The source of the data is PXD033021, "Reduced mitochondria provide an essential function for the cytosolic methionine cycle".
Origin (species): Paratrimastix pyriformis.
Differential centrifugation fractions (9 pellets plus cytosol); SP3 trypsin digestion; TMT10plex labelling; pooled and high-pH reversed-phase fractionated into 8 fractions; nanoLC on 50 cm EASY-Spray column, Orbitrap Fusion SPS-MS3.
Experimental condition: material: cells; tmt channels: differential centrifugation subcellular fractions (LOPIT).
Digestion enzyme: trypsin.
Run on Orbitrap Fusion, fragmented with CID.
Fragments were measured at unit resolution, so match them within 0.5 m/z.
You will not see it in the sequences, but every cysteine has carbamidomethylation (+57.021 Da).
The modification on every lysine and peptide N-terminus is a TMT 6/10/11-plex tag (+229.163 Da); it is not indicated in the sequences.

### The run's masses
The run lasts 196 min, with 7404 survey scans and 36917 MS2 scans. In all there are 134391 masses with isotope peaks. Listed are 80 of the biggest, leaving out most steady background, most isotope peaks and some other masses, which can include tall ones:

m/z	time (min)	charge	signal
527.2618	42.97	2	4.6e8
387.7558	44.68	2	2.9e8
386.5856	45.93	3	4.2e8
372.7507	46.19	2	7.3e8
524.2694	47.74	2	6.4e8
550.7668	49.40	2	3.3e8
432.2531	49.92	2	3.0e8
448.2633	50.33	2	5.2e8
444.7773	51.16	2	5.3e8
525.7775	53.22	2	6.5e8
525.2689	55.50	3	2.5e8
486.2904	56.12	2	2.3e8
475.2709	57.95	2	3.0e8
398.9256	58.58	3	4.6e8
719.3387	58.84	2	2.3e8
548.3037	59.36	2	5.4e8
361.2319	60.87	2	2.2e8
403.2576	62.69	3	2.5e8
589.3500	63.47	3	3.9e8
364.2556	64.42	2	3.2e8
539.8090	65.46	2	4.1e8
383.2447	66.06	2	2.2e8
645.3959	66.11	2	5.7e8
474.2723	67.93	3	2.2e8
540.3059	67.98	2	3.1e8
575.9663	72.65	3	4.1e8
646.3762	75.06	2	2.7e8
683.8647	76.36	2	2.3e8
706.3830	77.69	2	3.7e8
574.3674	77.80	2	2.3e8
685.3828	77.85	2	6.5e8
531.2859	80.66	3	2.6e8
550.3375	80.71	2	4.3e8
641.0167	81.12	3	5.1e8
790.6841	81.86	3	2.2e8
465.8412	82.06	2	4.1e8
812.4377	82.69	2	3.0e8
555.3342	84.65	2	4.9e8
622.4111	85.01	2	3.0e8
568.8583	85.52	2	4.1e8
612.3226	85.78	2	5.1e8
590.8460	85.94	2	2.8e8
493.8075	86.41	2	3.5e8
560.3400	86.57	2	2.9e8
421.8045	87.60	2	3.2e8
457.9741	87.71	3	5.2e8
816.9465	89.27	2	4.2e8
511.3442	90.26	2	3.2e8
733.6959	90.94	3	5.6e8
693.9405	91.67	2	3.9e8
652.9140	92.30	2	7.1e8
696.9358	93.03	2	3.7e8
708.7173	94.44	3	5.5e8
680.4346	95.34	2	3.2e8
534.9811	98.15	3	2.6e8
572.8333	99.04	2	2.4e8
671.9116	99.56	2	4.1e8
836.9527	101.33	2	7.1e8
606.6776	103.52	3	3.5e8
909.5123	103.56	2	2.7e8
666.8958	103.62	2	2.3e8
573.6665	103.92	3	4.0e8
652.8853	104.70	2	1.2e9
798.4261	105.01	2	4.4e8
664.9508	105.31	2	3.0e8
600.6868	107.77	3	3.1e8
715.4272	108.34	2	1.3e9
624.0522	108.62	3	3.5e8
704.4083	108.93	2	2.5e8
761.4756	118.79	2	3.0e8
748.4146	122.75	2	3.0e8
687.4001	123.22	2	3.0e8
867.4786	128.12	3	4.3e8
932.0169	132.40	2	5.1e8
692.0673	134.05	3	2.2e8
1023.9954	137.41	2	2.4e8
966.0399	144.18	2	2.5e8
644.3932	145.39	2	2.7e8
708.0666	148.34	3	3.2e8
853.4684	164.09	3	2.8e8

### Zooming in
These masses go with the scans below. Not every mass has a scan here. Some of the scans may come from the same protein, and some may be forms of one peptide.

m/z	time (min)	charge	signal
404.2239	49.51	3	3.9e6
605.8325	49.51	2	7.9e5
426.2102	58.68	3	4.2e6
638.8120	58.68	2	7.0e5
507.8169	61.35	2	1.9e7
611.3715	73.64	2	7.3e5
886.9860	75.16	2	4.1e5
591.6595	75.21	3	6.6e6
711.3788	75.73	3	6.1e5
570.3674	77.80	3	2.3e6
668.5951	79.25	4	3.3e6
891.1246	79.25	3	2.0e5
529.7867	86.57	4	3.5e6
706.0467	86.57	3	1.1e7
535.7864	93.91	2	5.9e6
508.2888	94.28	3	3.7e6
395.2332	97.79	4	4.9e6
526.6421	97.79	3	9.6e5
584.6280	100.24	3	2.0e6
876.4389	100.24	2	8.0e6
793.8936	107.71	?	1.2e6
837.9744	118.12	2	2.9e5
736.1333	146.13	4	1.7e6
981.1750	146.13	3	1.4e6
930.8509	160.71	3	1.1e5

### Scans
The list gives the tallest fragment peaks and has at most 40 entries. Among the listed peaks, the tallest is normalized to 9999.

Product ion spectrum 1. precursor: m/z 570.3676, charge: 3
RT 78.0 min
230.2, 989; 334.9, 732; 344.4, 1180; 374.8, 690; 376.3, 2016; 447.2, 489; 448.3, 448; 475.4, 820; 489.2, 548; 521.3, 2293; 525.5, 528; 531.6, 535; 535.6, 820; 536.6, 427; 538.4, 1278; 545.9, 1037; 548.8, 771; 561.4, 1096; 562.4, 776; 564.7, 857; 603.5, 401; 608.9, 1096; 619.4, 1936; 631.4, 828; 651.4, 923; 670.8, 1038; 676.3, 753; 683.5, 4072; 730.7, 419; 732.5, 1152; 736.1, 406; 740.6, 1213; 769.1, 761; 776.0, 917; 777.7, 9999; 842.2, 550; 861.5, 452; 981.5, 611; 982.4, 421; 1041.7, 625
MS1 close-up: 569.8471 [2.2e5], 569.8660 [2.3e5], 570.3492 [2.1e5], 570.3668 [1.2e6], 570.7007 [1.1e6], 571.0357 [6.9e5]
Fragment annotation:
| m/z | ion |
|---|---|
| 376.3 | y1 +K |
| 475.4 | y2 +V |
| 619.4 | y4 +GS |
| 732.5 | y5 +I |
| 1041.7 | y8 +PLV |
| 521.3 | y8^2+ |
| 683.5 | y11^2+ +PAR |
| 344.4 | b1 +N |
| 334.9 | b4^2+ +PAR |
| 489.2 | b7^2+ +PLV |
| 545.9 | b8^2+ +I |
| 651.4 | b4-NH3 |
| 861.5 | b6-NH3 |
| 608.9 | b10-H2O^2+ |
| 564.7 | prec-H2O^3+ |
Top candidate: NPARPLVIGSVK (99%)

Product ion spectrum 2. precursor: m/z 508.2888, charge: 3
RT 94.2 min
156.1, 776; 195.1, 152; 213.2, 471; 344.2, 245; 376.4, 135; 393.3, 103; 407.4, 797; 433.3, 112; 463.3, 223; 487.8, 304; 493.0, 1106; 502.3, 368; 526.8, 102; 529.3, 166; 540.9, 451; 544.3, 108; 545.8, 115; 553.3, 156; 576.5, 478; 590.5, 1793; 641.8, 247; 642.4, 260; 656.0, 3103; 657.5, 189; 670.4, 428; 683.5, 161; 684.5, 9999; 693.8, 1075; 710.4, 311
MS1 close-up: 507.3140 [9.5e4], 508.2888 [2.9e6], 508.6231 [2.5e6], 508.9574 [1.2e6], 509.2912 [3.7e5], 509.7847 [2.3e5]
Fragment annotation:
| m/z | ion |
|---|---|
| 156.1 | y1 +H |
| 213.2 | y2 +G |
| 344.2 | y3 +M |
| 710.4 | y7 |
| 407.4 | b5^2+ |
| 540.9 | b8^2+ +PVA |
| 590.5 | b9^2+ +V |
| 656.0 | b10^2+ +M |
| 684.5 | b11^2+ +G |
Top candidate: AWGIRPVAVMGH (99%)

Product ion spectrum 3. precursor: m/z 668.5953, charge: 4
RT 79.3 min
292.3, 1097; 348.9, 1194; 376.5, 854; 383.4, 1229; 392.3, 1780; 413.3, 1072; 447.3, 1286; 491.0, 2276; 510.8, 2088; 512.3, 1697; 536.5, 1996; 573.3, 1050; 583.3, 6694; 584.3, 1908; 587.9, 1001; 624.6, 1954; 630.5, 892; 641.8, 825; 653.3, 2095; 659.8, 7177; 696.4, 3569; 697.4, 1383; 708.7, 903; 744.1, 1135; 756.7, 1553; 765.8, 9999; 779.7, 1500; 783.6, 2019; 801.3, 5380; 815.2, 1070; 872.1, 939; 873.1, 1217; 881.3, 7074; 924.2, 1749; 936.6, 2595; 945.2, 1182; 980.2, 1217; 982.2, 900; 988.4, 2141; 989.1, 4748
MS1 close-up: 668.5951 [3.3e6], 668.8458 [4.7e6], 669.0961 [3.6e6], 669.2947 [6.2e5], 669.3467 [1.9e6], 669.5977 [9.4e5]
Fragment annotation:
| m/z | ion |
|---|---|
| 573.3 | y5 |
| 413.3 | y7^2+ +DH |
| 765.8 | y13^2+ |
| 510.8 | y13^3+ |
| 801.3 | y14^2+ +A |
| 881.3 | y15^2+ +C |
| 587.9 | y15^3+ |
| 945.2 | y16^2+ +Q |
| 630.5 | y16^3+ |
| 988.4 | y17^2+ +S |
| 659.8 | y17^3+ |
| 512.3 | b3 +APN |
| 583.3 | b4 +A |
| 696.4 | b5 +L |
| 783.6 | b6 +S |
| 924.2 | b15^2+ |
| 744.1 | b12-H2O^2+ |
| 584.3 | b4 iso1 |
| 697.4 | b5 iso1 |
Top candidate: APNALSQCAPQHLNDDHTALLR (99%)

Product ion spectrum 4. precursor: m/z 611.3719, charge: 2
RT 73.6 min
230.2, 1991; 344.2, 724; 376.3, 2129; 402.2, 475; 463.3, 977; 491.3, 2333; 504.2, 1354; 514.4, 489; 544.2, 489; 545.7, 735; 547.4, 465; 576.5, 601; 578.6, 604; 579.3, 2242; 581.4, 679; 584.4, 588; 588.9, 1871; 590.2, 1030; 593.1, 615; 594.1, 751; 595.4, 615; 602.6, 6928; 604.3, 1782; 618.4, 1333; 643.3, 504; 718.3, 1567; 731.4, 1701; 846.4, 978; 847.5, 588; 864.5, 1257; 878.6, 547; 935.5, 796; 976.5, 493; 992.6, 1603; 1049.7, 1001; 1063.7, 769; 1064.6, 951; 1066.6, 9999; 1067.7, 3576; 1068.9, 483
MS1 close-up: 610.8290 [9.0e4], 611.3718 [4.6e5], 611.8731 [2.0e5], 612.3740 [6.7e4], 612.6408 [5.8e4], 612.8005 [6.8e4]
Fragment annotation:
| m/z | ion |
|---|---|
| 376.3 | y1 +K |
| 504.2 | y2 +Q |
| 618.4 | y3 +N |
| 731.4 | y4 +L |
| 878.6 | y5 +F |
| 935.5 | y6 +G |
| 344.2 | b2 +GG |
| 491.3 | b3 +F |
| 604.3 | b4 +L |
| 718.3 | b5 +N |
| 846.4 | b6 +Q |
| 463.3 | a3 |
| 602.6 | prec-H2O^2+ |
| 847.5 | b6 iso1 |
Top candidate: GGFLNQK (99%)

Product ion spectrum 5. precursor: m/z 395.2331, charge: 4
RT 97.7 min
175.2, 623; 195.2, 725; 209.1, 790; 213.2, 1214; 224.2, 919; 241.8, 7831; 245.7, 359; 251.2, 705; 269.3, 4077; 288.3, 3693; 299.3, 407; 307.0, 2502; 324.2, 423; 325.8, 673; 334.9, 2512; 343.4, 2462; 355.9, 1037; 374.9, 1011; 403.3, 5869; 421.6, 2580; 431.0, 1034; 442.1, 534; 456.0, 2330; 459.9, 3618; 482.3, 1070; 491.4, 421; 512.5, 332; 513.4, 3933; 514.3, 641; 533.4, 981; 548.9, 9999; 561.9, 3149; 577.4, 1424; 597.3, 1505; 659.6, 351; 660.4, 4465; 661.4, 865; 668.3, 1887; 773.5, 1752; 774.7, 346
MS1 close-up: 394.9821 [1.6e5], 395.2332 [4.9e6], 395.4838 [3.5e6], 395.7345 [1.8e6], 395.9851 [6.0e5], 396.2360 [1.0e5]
Fragment annotation:
| m/z | ion |
|---|---|
| 175.2 | y1 +R |
| 288.3 | y2 +L |
| 213.2 | y3^2+ +H |
| 482.3 | y4 +G |
| 241.8 | y4^2+ |
| 597.3 | y5 +D |
| 299.3 | y5^2+ |
| 668.3 | y6 +A |
| 334.9 | y6^2+ |
| 403.3 | y7^2+ +H |
| 269.3 | y7^3+ |
| 459.9 | y8^2+ +L |
| 307.0 | y8^3+ |
| 533.4 | y9^2+ +F |
| 355.9 | y9^3+ |
| 561.9 | y10^2+ +G |
| 374.9 | y10^3+ |
| 343.4 | b1 +I |
| 513.4 | b3 +LG |
| 660.4 | b4 +F |
| 773.5 | b5 +L |
| 456.0 | b6^2+ +H |
| 491.4 | b7^2+ +A |
| 548.9 | b8^2+ +D |
| 577.4 | b9^2+ +G |
| 431.0 | b10^3+ +H |
| 325.8 | y6-H2O^2+ |
| 514.3 | b3 iso1 |
| 661.4 | b4 iso1 |
| 774.7 | b5 iso1 |
Top candidate: ILGFLHADGHLR (99%)

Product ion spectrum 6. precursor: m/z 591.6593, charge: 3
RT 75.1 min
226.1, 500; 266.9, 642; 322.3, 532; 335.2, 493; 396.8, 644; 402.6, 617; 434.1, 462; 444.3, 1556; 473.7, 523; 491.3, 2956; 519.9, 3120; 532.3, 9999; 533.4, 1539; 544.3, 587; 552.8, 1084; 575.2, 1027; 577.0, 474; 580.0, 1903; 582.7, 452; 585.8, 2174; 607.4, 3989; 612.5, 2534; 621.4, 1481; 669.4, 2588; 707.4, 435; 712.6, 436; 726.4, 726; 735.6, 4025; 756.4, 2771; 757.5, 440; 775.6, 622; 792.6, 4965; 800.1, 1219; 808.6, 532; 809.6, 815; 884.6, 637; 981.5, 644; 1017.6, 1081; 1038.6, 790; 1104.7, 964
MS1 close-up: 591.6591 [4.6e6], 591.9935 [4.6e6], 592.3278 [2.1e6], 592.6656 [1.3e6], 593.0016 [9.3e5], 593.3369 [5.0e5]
Fragment annotation:
| m/z | ion |
|---|---|
| 322.3 | y2 +FR |
| 532.3 | y4 +PI |
| 266.9 | y4^2+ |
| 669.4 | y5 +H |
| 335.2 | y5^2+ |
| 756.4 | y6 +S |
| 884.6 | y7 +Q |
| 981.5 | y8 +P |
| 491.3 | y8^2+ |
| 1038.6 | y9 +G |
| 519.9 | y9^2+ |
| 444.3 | b2 +TL |
| 607.4 | b3 +Y |
| 735.6 | b4 +Q |
| 792.6 | b5 +G |
| 396.8 | b5^2+ |
| 1017.6 | b7 +PQ |
| 1104.7 | b8 +S |
| 552.8 | b8^2+ |
| 621.4 | b9^2+ +H |
| 726.4 | b11^2+ +PI |
| 800.1 | b12^2+ +F |
| 612.5 | b9-H2O^2+ |
| 707.4 | a4 |
| 585.8 | prec-H2O^3+ |
| 533.4 | y4 iso1 |
| 757.5 | y6 iso1 |
Top candidate: TLYQGPQSHPIFR (99%)

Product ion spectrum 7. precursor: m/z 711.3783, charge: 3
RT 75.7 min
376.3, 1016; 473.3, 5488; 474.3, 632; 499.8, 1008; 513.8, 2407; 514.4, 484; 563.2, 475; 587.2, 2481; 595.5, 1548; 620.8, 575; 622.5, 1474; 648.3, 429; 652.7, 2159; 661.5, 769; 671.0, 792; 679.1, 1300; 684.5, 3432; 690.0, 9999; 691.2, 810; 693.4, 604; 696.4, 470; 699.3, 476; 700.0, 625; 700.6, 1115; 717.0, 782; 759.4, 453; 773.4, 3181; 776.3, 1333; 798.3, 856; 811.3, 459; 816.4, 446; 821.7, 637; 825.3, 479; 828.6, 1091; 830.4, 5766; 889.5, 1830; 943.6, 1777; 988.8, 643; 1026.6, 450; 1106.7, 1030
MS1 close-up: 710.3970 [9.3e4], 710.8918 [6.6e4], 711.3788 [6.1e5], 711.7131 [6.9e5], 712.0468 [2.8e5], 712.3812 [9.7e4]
Fragment annotation:
| m/z | ion |
|---|---|
| 376.3 | y1 +K |
| 473.3 | y2 +P |
| 587.2 | y3 +N |
| 700.6 | y4 +L |
| 828.6 | y5 +Q |
| 943.6 | y6 +D |
| 1106.7 | y7 +Y |
| 622.5 | y8^2+ +H |
| 679.1 | y9^2+ +I |
| 648.3 | b4 |
| 776.3 | b5 +Q |
| 889.5 | b6 +I |
| 1026.6 | b7 +H |
| 513.8 | b7^2+ |
| 595.5 | b8^2+ +Y |
| 652.7 | b9^2+ +D |
| 717.0 | b10^2+ +Q |
| 773.4 | b11^2+ +L |
| 830.4 | b12^2+ +N |
| 759.4 | b5-NH3 |
| 474.3 | y2 iso1 |
Top candidate: EM[Oxidation]AAQIHYDQLNPK (99%)

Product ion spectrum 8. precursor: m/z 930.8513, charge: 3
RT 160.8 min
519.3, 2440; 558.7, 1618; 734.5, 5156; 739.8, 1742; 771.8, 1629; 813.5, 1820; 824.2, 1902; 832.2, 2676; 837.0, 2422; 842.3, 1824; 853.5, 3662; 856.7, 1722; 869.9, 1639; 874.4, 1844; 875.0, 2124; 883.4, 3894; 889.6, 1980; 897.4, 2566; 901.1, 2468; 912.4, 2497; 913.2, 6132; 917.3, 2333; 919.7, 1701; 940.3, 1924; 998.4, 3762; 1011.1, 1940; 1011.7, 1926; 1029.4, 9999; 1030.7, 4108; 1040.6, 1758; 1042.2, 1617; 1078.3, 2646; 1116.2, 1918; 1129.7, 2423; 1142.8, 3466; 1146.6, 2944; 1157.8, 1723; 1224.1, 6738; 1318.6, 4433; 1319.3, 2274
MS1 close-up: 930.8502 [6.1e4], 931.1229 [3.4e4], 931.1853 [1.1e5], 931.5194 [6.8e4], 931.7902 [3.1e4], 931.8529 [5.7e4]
Fragment annotation:
| m/z | ion |
|---|---|
| 912.4 | y9 |
| 1029.4 | y20^2+ |
| 1224.1 | y23^2+ +YPE |
| 734.5 | b4 |
| 519.3 | b6^2+ +FR |
| 883.4 | b14^2+ |
| 940.3 | b15^2+ +I |
| 1011.1 | b17^2+ +AA |
Top candidate: DYPEFRPSTALSATIAAQLAGILR (90%)

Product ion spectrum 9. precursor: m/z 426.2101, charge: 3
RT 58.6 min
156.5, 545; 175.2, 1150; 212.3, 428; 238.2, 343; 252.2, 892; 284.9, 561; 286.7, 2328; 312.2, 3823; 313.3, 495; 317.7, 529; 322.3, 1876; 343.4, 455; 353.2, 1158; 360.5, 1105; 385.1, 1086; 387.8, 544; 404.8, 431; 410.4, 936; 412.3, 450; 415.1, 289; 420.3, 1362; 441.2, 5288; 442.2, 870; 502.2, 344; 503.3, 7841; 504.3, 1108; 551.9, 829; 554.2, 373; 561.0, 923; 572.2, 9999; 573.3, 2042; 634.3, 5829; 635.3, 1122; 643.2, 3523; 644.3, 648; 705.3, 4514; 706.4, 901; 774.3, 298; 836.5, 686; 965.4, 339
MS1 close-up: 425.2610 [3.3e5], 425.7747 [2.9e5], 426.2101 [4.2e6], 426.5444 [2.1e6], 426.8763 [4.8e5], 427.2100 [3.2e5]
Fragment annotation:
| m/z | ion |
|---|---|
| 175.2 | y1 +R |
| 312.2 | y2 +H |
| 156.5 | y2^2+ |
| 441.2 | y3 +E |
| 572.2 | y4 +M |
| 286.7 | y4^2+ |
| 643.2 | y5 +A |
| 322.3 | y5^2+ |
| 774.3 | y6 +M |
| 387.8 | y6^2+ |
| 343.4 | b1 +L |
| 503.3 | b2 +C |
| 252.2 | b2^2+ |
| 634.3 | b3 +M |
| 705.3 | b4 +A |
| 353.2 | b4^2+ |
| 836.5 | b5 +M |
| 965.4 | b6 +E |
| 551.9 | b7^2+ +H |
| 554.2 | y4-H2O |
| 420.3 | prec-H2O^3+ |
| 442.2 | y3 iso1 |
| 504.3 | b2 iso1 |
| 573.3 | y4 iso1 |
| 635.3 | b3 iso1 |
| 644.3 | y5 iso1 |
| 706.4 | b4 iso1 |
Top candidate: LCMAMEHR (99%)

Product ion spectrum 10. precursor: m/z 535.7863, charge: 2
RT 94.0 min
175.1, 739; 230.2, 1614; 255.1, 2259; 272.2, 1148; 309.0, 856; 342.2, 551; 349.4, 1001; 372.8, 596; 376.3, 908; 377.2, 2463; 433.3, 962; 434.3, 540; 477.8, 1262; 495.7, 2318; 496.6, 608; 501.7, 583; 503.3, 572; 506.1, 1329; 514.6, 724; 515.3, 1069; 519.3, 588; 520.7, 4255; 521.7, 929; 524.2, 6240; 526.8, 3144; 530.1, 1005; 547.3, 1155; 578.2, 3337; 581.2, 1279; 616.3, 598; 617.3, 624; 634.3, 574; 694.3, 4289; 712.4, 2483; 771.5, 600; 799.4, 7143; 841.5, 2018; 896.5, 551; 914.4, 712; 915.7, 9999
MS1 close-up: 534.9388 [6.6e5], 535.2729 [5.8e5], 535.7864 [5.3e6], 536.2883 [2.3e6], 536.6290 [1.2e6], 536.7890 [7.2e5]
Fragment annotation:
| m/z | ion |
|---|---|
| 175.1 | y1 +R |
| 272.2 | y2 +P |
| 547.3 | y5 +GMS |
| 694.3 | y6 +F |
| 377.2 | b1 +F |
| 524.2 | b2 +F |
| 581.2 | b3 +G |
| 712.4 | b4 +M |
| 799.4 | b5 +S |
| 896.5 | b6 +P |
| 255.1 | y2-NH3 |
| 342.2 | y3-NH3 |
| 530.1 | y5-NH3 |
| 349.4 | a1 |
| 526.8 | prec-H2O^2+ |
Top candidate: FFGMSPR (99%)

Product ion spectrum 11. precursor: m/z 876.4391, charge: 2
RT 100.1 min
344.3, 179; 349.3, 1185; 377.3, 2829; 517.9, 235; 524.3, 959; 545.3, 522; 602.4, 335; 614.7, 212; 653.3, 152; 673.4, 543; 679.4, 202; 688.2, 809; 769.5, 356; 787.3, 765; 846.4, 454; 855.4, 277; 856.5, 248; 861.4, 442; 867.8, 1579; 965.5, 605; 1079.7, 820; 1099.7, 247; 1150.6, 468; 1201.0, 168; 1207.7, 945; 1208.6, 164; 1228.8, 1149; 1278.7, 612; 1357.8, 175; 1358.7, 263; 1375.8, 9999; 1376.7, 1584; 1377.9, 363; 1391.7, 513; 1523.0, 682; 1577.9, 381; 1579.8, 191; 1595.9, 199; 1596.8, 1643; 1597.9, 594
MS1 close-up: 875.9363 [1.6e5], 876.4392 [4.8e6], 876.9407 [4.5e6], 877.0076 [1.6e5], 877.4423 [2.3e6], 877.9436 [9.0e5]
Fragment annotation:
| m/z | ion |
|---|---|
| 524.3 | y3 +YWR |
| 653.3 | y4 +E |
| 965.5 | y7 +SPQ |
| 1079.7 | y8 +N |
| 1150.6 | y9 +A |
| 1207.7 | y10 +G |
| 1278.7 | y11 +A |
| 1375.8 | y12 +P |
| 688.2 | y12^2+ |
| 377.3 | b1 +F |
| 545.3 | b3 +PA |
| 602.4 | b4 +G |
| 673.4 | b5 +A |
| 787.3 | b6 +N |
| 1099.7 | b9 +SPQ |
| 1228.8 | b10 +E |
| 1391.7 | b11 +Y |
| 1577.9 | b12 +W |
| 344.3 | y2-NH3 |
| 861.4 | y6-NH3 |
| 1357.8 | y12-H2O |
| 1358.7 | y12-NH3 |
| 679.4 | y12-H2O^2+ |
| 769.5 | b6-H2O |
| 349.3 | a1 |
| 867.8 | prec-H2O^2+ |
| 1208.6 | y10 iso1 |
| 1376.7 | y12 iso1 |
Top candidate: FPAGANSPQEYWR (99%)

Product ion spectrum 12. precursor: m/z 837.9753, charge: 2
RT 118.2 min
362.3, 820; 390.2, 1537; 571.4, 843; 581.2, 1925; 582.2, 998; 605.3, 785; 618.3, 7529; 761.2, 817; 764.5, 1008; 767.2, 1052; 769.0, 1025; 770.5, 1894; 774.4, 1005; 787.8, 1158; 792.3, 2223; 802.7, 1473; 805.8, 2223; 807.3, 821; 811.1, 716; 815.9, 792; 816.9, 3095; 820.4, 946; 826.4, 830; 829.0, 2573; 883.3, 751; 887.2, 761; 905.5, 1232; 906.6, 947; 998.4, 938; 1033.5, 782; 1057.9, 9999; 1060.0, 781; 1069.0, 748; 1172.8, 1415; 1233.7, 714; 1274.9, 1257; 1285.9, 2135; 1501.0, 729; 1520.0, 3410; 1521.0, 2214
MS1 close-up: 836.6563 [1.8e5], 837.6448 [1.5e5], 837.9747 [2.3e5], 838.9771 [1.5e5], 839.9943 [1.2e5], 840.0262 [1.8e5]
Fragment annotation:
| m/z | ion |
|---|---|
| 571.4 | y5 |
| 770.5 | y7 +QA |
| 1057.9 | y10 +SSI |
| 1172.8 | y11 +D |
| 1285.9 | y12 +L |
| 390.2 | b1 +C |
| 618.3 | b3 +LD |
| 792.3 | b5 +SS |
| 905.5 | b6 +I |
| 1033.5 | b7 +Q |
| 1274.9 | b10 +AGL |
| 1501.0 | b12 +IL |
| 774.4 | b5-H2O |
| 362.3 | a1 |
| 764.5 | a5 |
| 829.0 | prec-H2O^2+ |
Top candidate: CLDSSIQAGLILR (99%)

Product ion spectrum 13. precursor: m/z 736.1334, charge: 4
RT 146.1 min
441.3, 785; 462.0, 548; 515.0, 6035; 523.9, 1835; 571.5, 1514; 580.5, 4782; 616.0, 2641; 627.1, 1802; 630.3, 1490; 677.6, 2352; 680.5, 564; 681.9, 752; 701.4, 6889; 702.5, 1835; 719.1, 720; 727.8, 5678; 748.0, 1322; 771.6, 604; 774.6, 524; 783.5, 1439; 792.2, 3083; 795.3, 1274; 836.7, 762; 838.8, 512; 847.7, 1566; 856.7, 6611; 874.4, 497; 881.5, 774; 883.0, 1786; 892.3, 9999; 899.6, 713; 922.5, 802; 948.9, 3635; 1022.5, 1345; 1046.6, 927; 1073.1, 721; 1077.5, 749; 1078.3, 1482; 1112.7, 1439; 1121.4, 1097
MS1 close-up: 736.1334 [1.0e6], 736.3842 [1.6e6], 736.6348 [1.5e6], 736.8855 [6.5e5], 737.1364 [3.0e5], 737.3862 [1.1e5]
Fragment annotation:
| m/z | ion |
|---|---|
| 922.5 | y7 |
| 462.0 | y7^2+ |
| 677.6 | y11^2+ |
| 727.8 | y12^2+ +T |
| 792.2 | y13^2+ +Q |
| 856.7 | y14^2+ +E |
| 571.5 | y14^3+ |
| 892.3 | y15^2+ +A |
| 948.9 | y16^2+ +L |
| 1022.5 | y17^2+ +F |
| 681.9 | y17^3+ |
| 1121.4 | y19^2+ +PT |
| 748.0 | y19^3+ |
| 771.6 | y20^3+ +A |
| 630.3 | b4 |
| 701.4 | b5 +A |
| 899.6 | b7 +PT |
| 1046.6 | b8 +F |
| 523.9 | b8^2+ |
| 580.5 | b9^2+ +L |
| 616.0 | b10^2+ +A |
| 883.0 | y15-H2O^2+ |
| 795.3 | b13^2+ or y21^3+ |
| 702.5 | b5 iso1 |
Top candidate: LDTAAPTFLAEQTTAQMPWVLDHR (99%)

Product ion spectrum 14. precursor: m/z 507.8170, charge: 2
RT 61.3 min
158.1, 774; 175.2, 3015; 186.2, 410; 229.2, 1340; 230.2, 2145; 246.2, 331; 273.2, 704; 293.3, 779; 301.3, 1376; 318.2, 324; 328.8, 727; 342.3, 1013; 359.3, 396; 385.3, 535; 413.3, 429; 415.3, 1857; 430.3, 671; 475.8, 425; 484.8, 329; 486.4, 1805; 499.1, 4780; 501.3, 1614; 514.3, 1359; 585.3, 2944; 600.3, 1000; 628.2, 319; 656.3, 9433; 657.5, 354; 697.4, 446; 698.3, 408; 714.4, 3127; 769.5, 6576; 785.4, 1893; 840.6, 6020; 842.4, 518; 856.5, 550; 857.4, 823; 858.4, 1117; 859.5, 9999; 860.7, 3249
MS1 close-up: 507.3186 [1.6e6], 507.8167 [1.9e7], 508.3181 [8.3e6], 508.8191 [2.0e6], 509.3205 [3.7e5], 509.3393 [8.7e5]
Fragment annotation:
| m/z | ion |
|---|---|
| 175.2 | y1 +R |
| 246.2 | y2 +A |
| 359.3 | y3 +L |
| 430.3 | y4 +A |
| 501.3 | y5 +A |
| 600.3 | y6 +V |
| 714.4 | y7 +N |
| 301.3 | b1 +A |
| 415.3 | b2 +N |
| 514.3 | b3 +V |
| 585.3 | b4 +A |
| 656.3 | b5 +A |
| 769.5 | b6 +L |
| 840.6 | b7 +A |
| 158.1 | y1-NH3 |
| 229.2 | y2-NH3 |
| 342.3 | y3-NH3 |
| 413.3 | y4-NH3 |
| 697.4 | y7-NH3 |
| 273.2 | a1 |
| 486.4 | a3 |
| 499.1 | prec-H2O^2+ |
| 657.5 | b5 iso1 |
Top candidate: ANVAALAR (99%)

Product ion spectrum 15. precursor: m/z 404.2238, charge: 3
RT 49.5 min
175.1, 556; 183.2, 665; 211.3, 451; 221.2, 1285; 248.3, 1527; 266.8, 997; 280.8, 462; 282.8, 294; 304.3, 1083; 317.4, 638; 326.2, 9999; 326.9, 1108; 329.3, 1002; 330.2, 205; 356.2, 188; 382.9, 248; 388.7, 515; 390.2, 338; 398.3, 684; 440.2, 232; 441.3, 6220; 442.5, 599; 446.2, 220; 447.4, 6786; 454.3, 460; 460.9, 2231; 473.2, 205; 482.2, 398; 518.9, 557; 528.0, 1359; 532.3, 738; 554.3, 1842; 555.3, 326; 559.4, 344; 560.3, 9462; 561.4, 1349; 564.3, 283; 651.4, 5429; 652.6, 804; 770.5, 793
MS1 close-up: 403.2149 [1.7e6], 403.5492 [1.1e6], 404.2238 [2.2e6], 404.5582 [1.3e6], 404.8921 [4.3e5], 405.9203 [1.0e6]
Fragment annotation:
| m/z | ion |
|---|---|
| 175.1 | y1 +R |
| 304.3 | y2 +E |
| 441.3 | y3 +H |
| 221.2 | y3^2+ |
| 554.3 | y4 +L |
| 651.4 | y5 +P |
| 326.2 | y5^2+ |
| 382.9 | y6^2+ +L |
| 390.2 | b1 +C |
| 447.4 | b2 +G |
| 560.3 | b3 +L |
| 329.3 | b4^2+ +P |
| 770.5 | b5 +L |
| 454.3 | b6^2+ +H |
| 518.9 | b7^2+ +E |
| 532.3 | a3 |
| 555.3 | y4 iso1 |
| 561.4 | b3 iso1 |
| 652.6 | y5 iso1 |
Top candidate: CGLPLHER (99%)

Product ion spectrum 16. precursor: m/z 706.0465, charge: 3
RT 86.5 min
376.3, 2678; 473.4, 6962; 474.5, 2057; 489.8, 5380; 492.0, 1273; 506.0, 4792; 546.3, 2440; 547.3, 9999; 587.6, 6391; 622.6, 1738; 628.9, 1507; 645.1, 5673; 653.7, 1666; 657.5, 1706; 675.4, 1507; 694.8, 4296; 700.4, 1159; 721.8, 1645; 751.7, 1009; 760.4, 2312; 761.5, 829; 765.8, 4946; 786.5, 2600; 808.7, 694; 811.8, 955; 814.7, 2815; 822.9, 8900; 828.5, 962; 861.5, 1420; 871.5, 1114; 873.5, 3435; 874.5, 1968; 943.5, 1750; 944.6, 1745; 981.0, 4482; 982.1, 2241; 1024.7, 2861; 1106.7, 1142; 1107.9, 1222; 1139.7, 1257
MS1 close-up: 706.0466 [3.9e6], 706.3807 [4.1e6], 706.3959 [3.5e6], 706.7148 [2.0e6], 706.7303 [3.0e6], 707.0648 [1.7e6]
Against scan 7, this peptide measures about 16.00 Da lighter. Recurring here: scan 7's y1, y2, y5, y6, y7 and y8^2+. Shifted by that mass, divided by the ion's charge: scan 7's b5 to 760.4, b6 to 873.5, b7^2+ to 506.0, b9^2+ to 645.1, b11^2+ to 765.8.
Fragment annotation:
| m/z | ion |
|---|---|
| 376.3 | y1 +K |
| 473.4 | y2 +P |
| 828.5 | y5 +QLN |
| 943.5 | y6 +D |
| 1106.7 | y7 +Y |
| 622.6 | y8^2+ +H |
| 760.4 | b5 |
| 873.5 | b6 +I |
| 506.0 | b7^2+ +H |
| 645.1 | b9^2+ +YD |
| 765.8 | b11^2+ +QL |
| 822.9 | b12^2+ +N |
| 587.6 | b8^2+ or y3 |
| 474.5 | y2 iso1 |
| 761.5 | b5 iso1 |
| 874.5 | b6 iso1 |
Top candidate: EMAAQIHYDQLNPK (99%)

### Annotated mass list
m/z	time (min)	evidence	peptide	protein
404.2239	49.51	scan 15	CGLPLHER	Highly reducing polyketide synthase sdnO (A0ABQ8UFG9)
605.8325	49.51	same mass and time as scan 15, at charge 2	CGLPLHER	Highly reducing polyketide synthase sdnO (A0ABQ8UFG9)
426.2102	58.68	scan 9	LCMAMEHR	Highly reducing polyketide synthase sdnO (A0ABQ8UFG9)
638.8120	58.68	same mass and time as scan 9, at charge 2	LCMAMEHR	Highly reducing polyketide synthase sdnO (A0ABQ8UFG9)
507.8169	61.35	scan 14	ANVAALAR	Highly reducing polyketide synthase sdnO (A0ABQ8UFG9)
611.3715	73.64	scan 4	GGFLNQK	Highly reducing polyketide synthase sdnO (A0ABQ8UFG9)
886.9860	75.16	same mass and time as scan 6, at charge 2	TLYQGPQSHPIFR	Highly reducing polyketide synthase sdnO (A0ABQ8UFG9)
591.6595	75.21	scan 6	TLYQGPQSHPIFR	Highly reducing polyketide synthase sdnO (A0ABQ8UFG9)
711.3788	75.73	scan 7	EM[Oxidation]AAQIHYDQLNPK	Highly reducing polyketide synthase sdnO (A0ABQ8UFG9)
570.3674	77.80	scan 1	NPARPLVIGSVK	Highly reducing polyketide synthase sdnO (A0ABQ8UFG9)
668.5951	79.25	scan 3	APNALSQCAPQHLNDDHTALLR	Highly reducing polyketide synthase sdnO (A0ABQ8UFG9)
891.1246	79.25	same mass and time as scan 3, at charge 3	APNALSQCAPQHLNDDHTALLR	Highly reducing polyketide synthase sdnO (A0ABQ8UFG9)
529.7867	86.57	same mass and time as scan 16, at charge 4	EMAAQIHYDQLNPK	Highly reducing polyketide synthase sdnO (A0ABQ8UFG9)
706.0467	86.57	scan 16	EMAAQIHYDQLNPK	Highly reducing polyketide synthase sdnO (A0ABQ8UFG9)
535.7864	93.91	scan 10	FFGMSPR	Highly reducing polyketide synthase sdnO (A0ABQ8UFG9)
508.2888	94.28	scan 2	AWGIRPVAVMGH	Highly reducing polyketide synthase sdnO (A0ABQ8UFG9)
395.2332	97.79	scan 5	ILGFLHADGHLR	Highly reducing polyketide synthase sdnO (A0ABQ8UFG9)
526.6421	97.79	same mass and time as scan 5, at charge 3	ILGFLHADGHLR	Highly reducing polyketide synthase sdnO (A0ABQ8UFG9)
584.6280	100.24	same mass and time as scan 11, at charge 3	FPAGANSPQEYWR	Highly reducing polyketide synthase sdnO (A0ABQ8UFG9)
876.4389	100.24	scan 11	FPAGANSPQEYWR	Highly reducing polyketide synthase sdnO (A0ABQ8UFG9)
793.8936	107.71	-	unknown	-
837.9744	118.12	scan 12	CLDSSIQAGLILR	Highly reducing polyketide synthase sdnO (A0ABQ8UFG9)
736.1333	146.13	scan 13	LDTAAPTFLAEQTTAQMPWVLDHR	Highly reducing polyketide synthase sdnO (A0ABQ8UFG9)
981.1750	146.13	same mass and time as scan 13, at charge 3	LDTAAPTFLAEQTTAQMPWVLDHR	Highly reducing polyketide synthase sdnO (A0ABQ8UFG9)
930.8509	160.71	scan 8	DYPEFRPSTALSATIAAQLAGILR	Highly reducing polyketide synthase sdnO (A0ABQ8UFG9)

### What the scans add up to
- Scans 1, 2, 3, 4, 5, 6, 7, 8, 9, 10, 11, 12, 13, 14, 15 and 16: 15 peptides of Highly reducing polyketide synthase sdnO (PAPYR_8743, A0ABQ8UFG9). These scans cover residues 60-72, 111-117, 125-131, 382-393, 411-432, 483-490, 516-523, 618-630, 687-698, 932-953, 1017-1040, 1223-1235, 1453-1464 and 1501-1524 of its 3497 residues.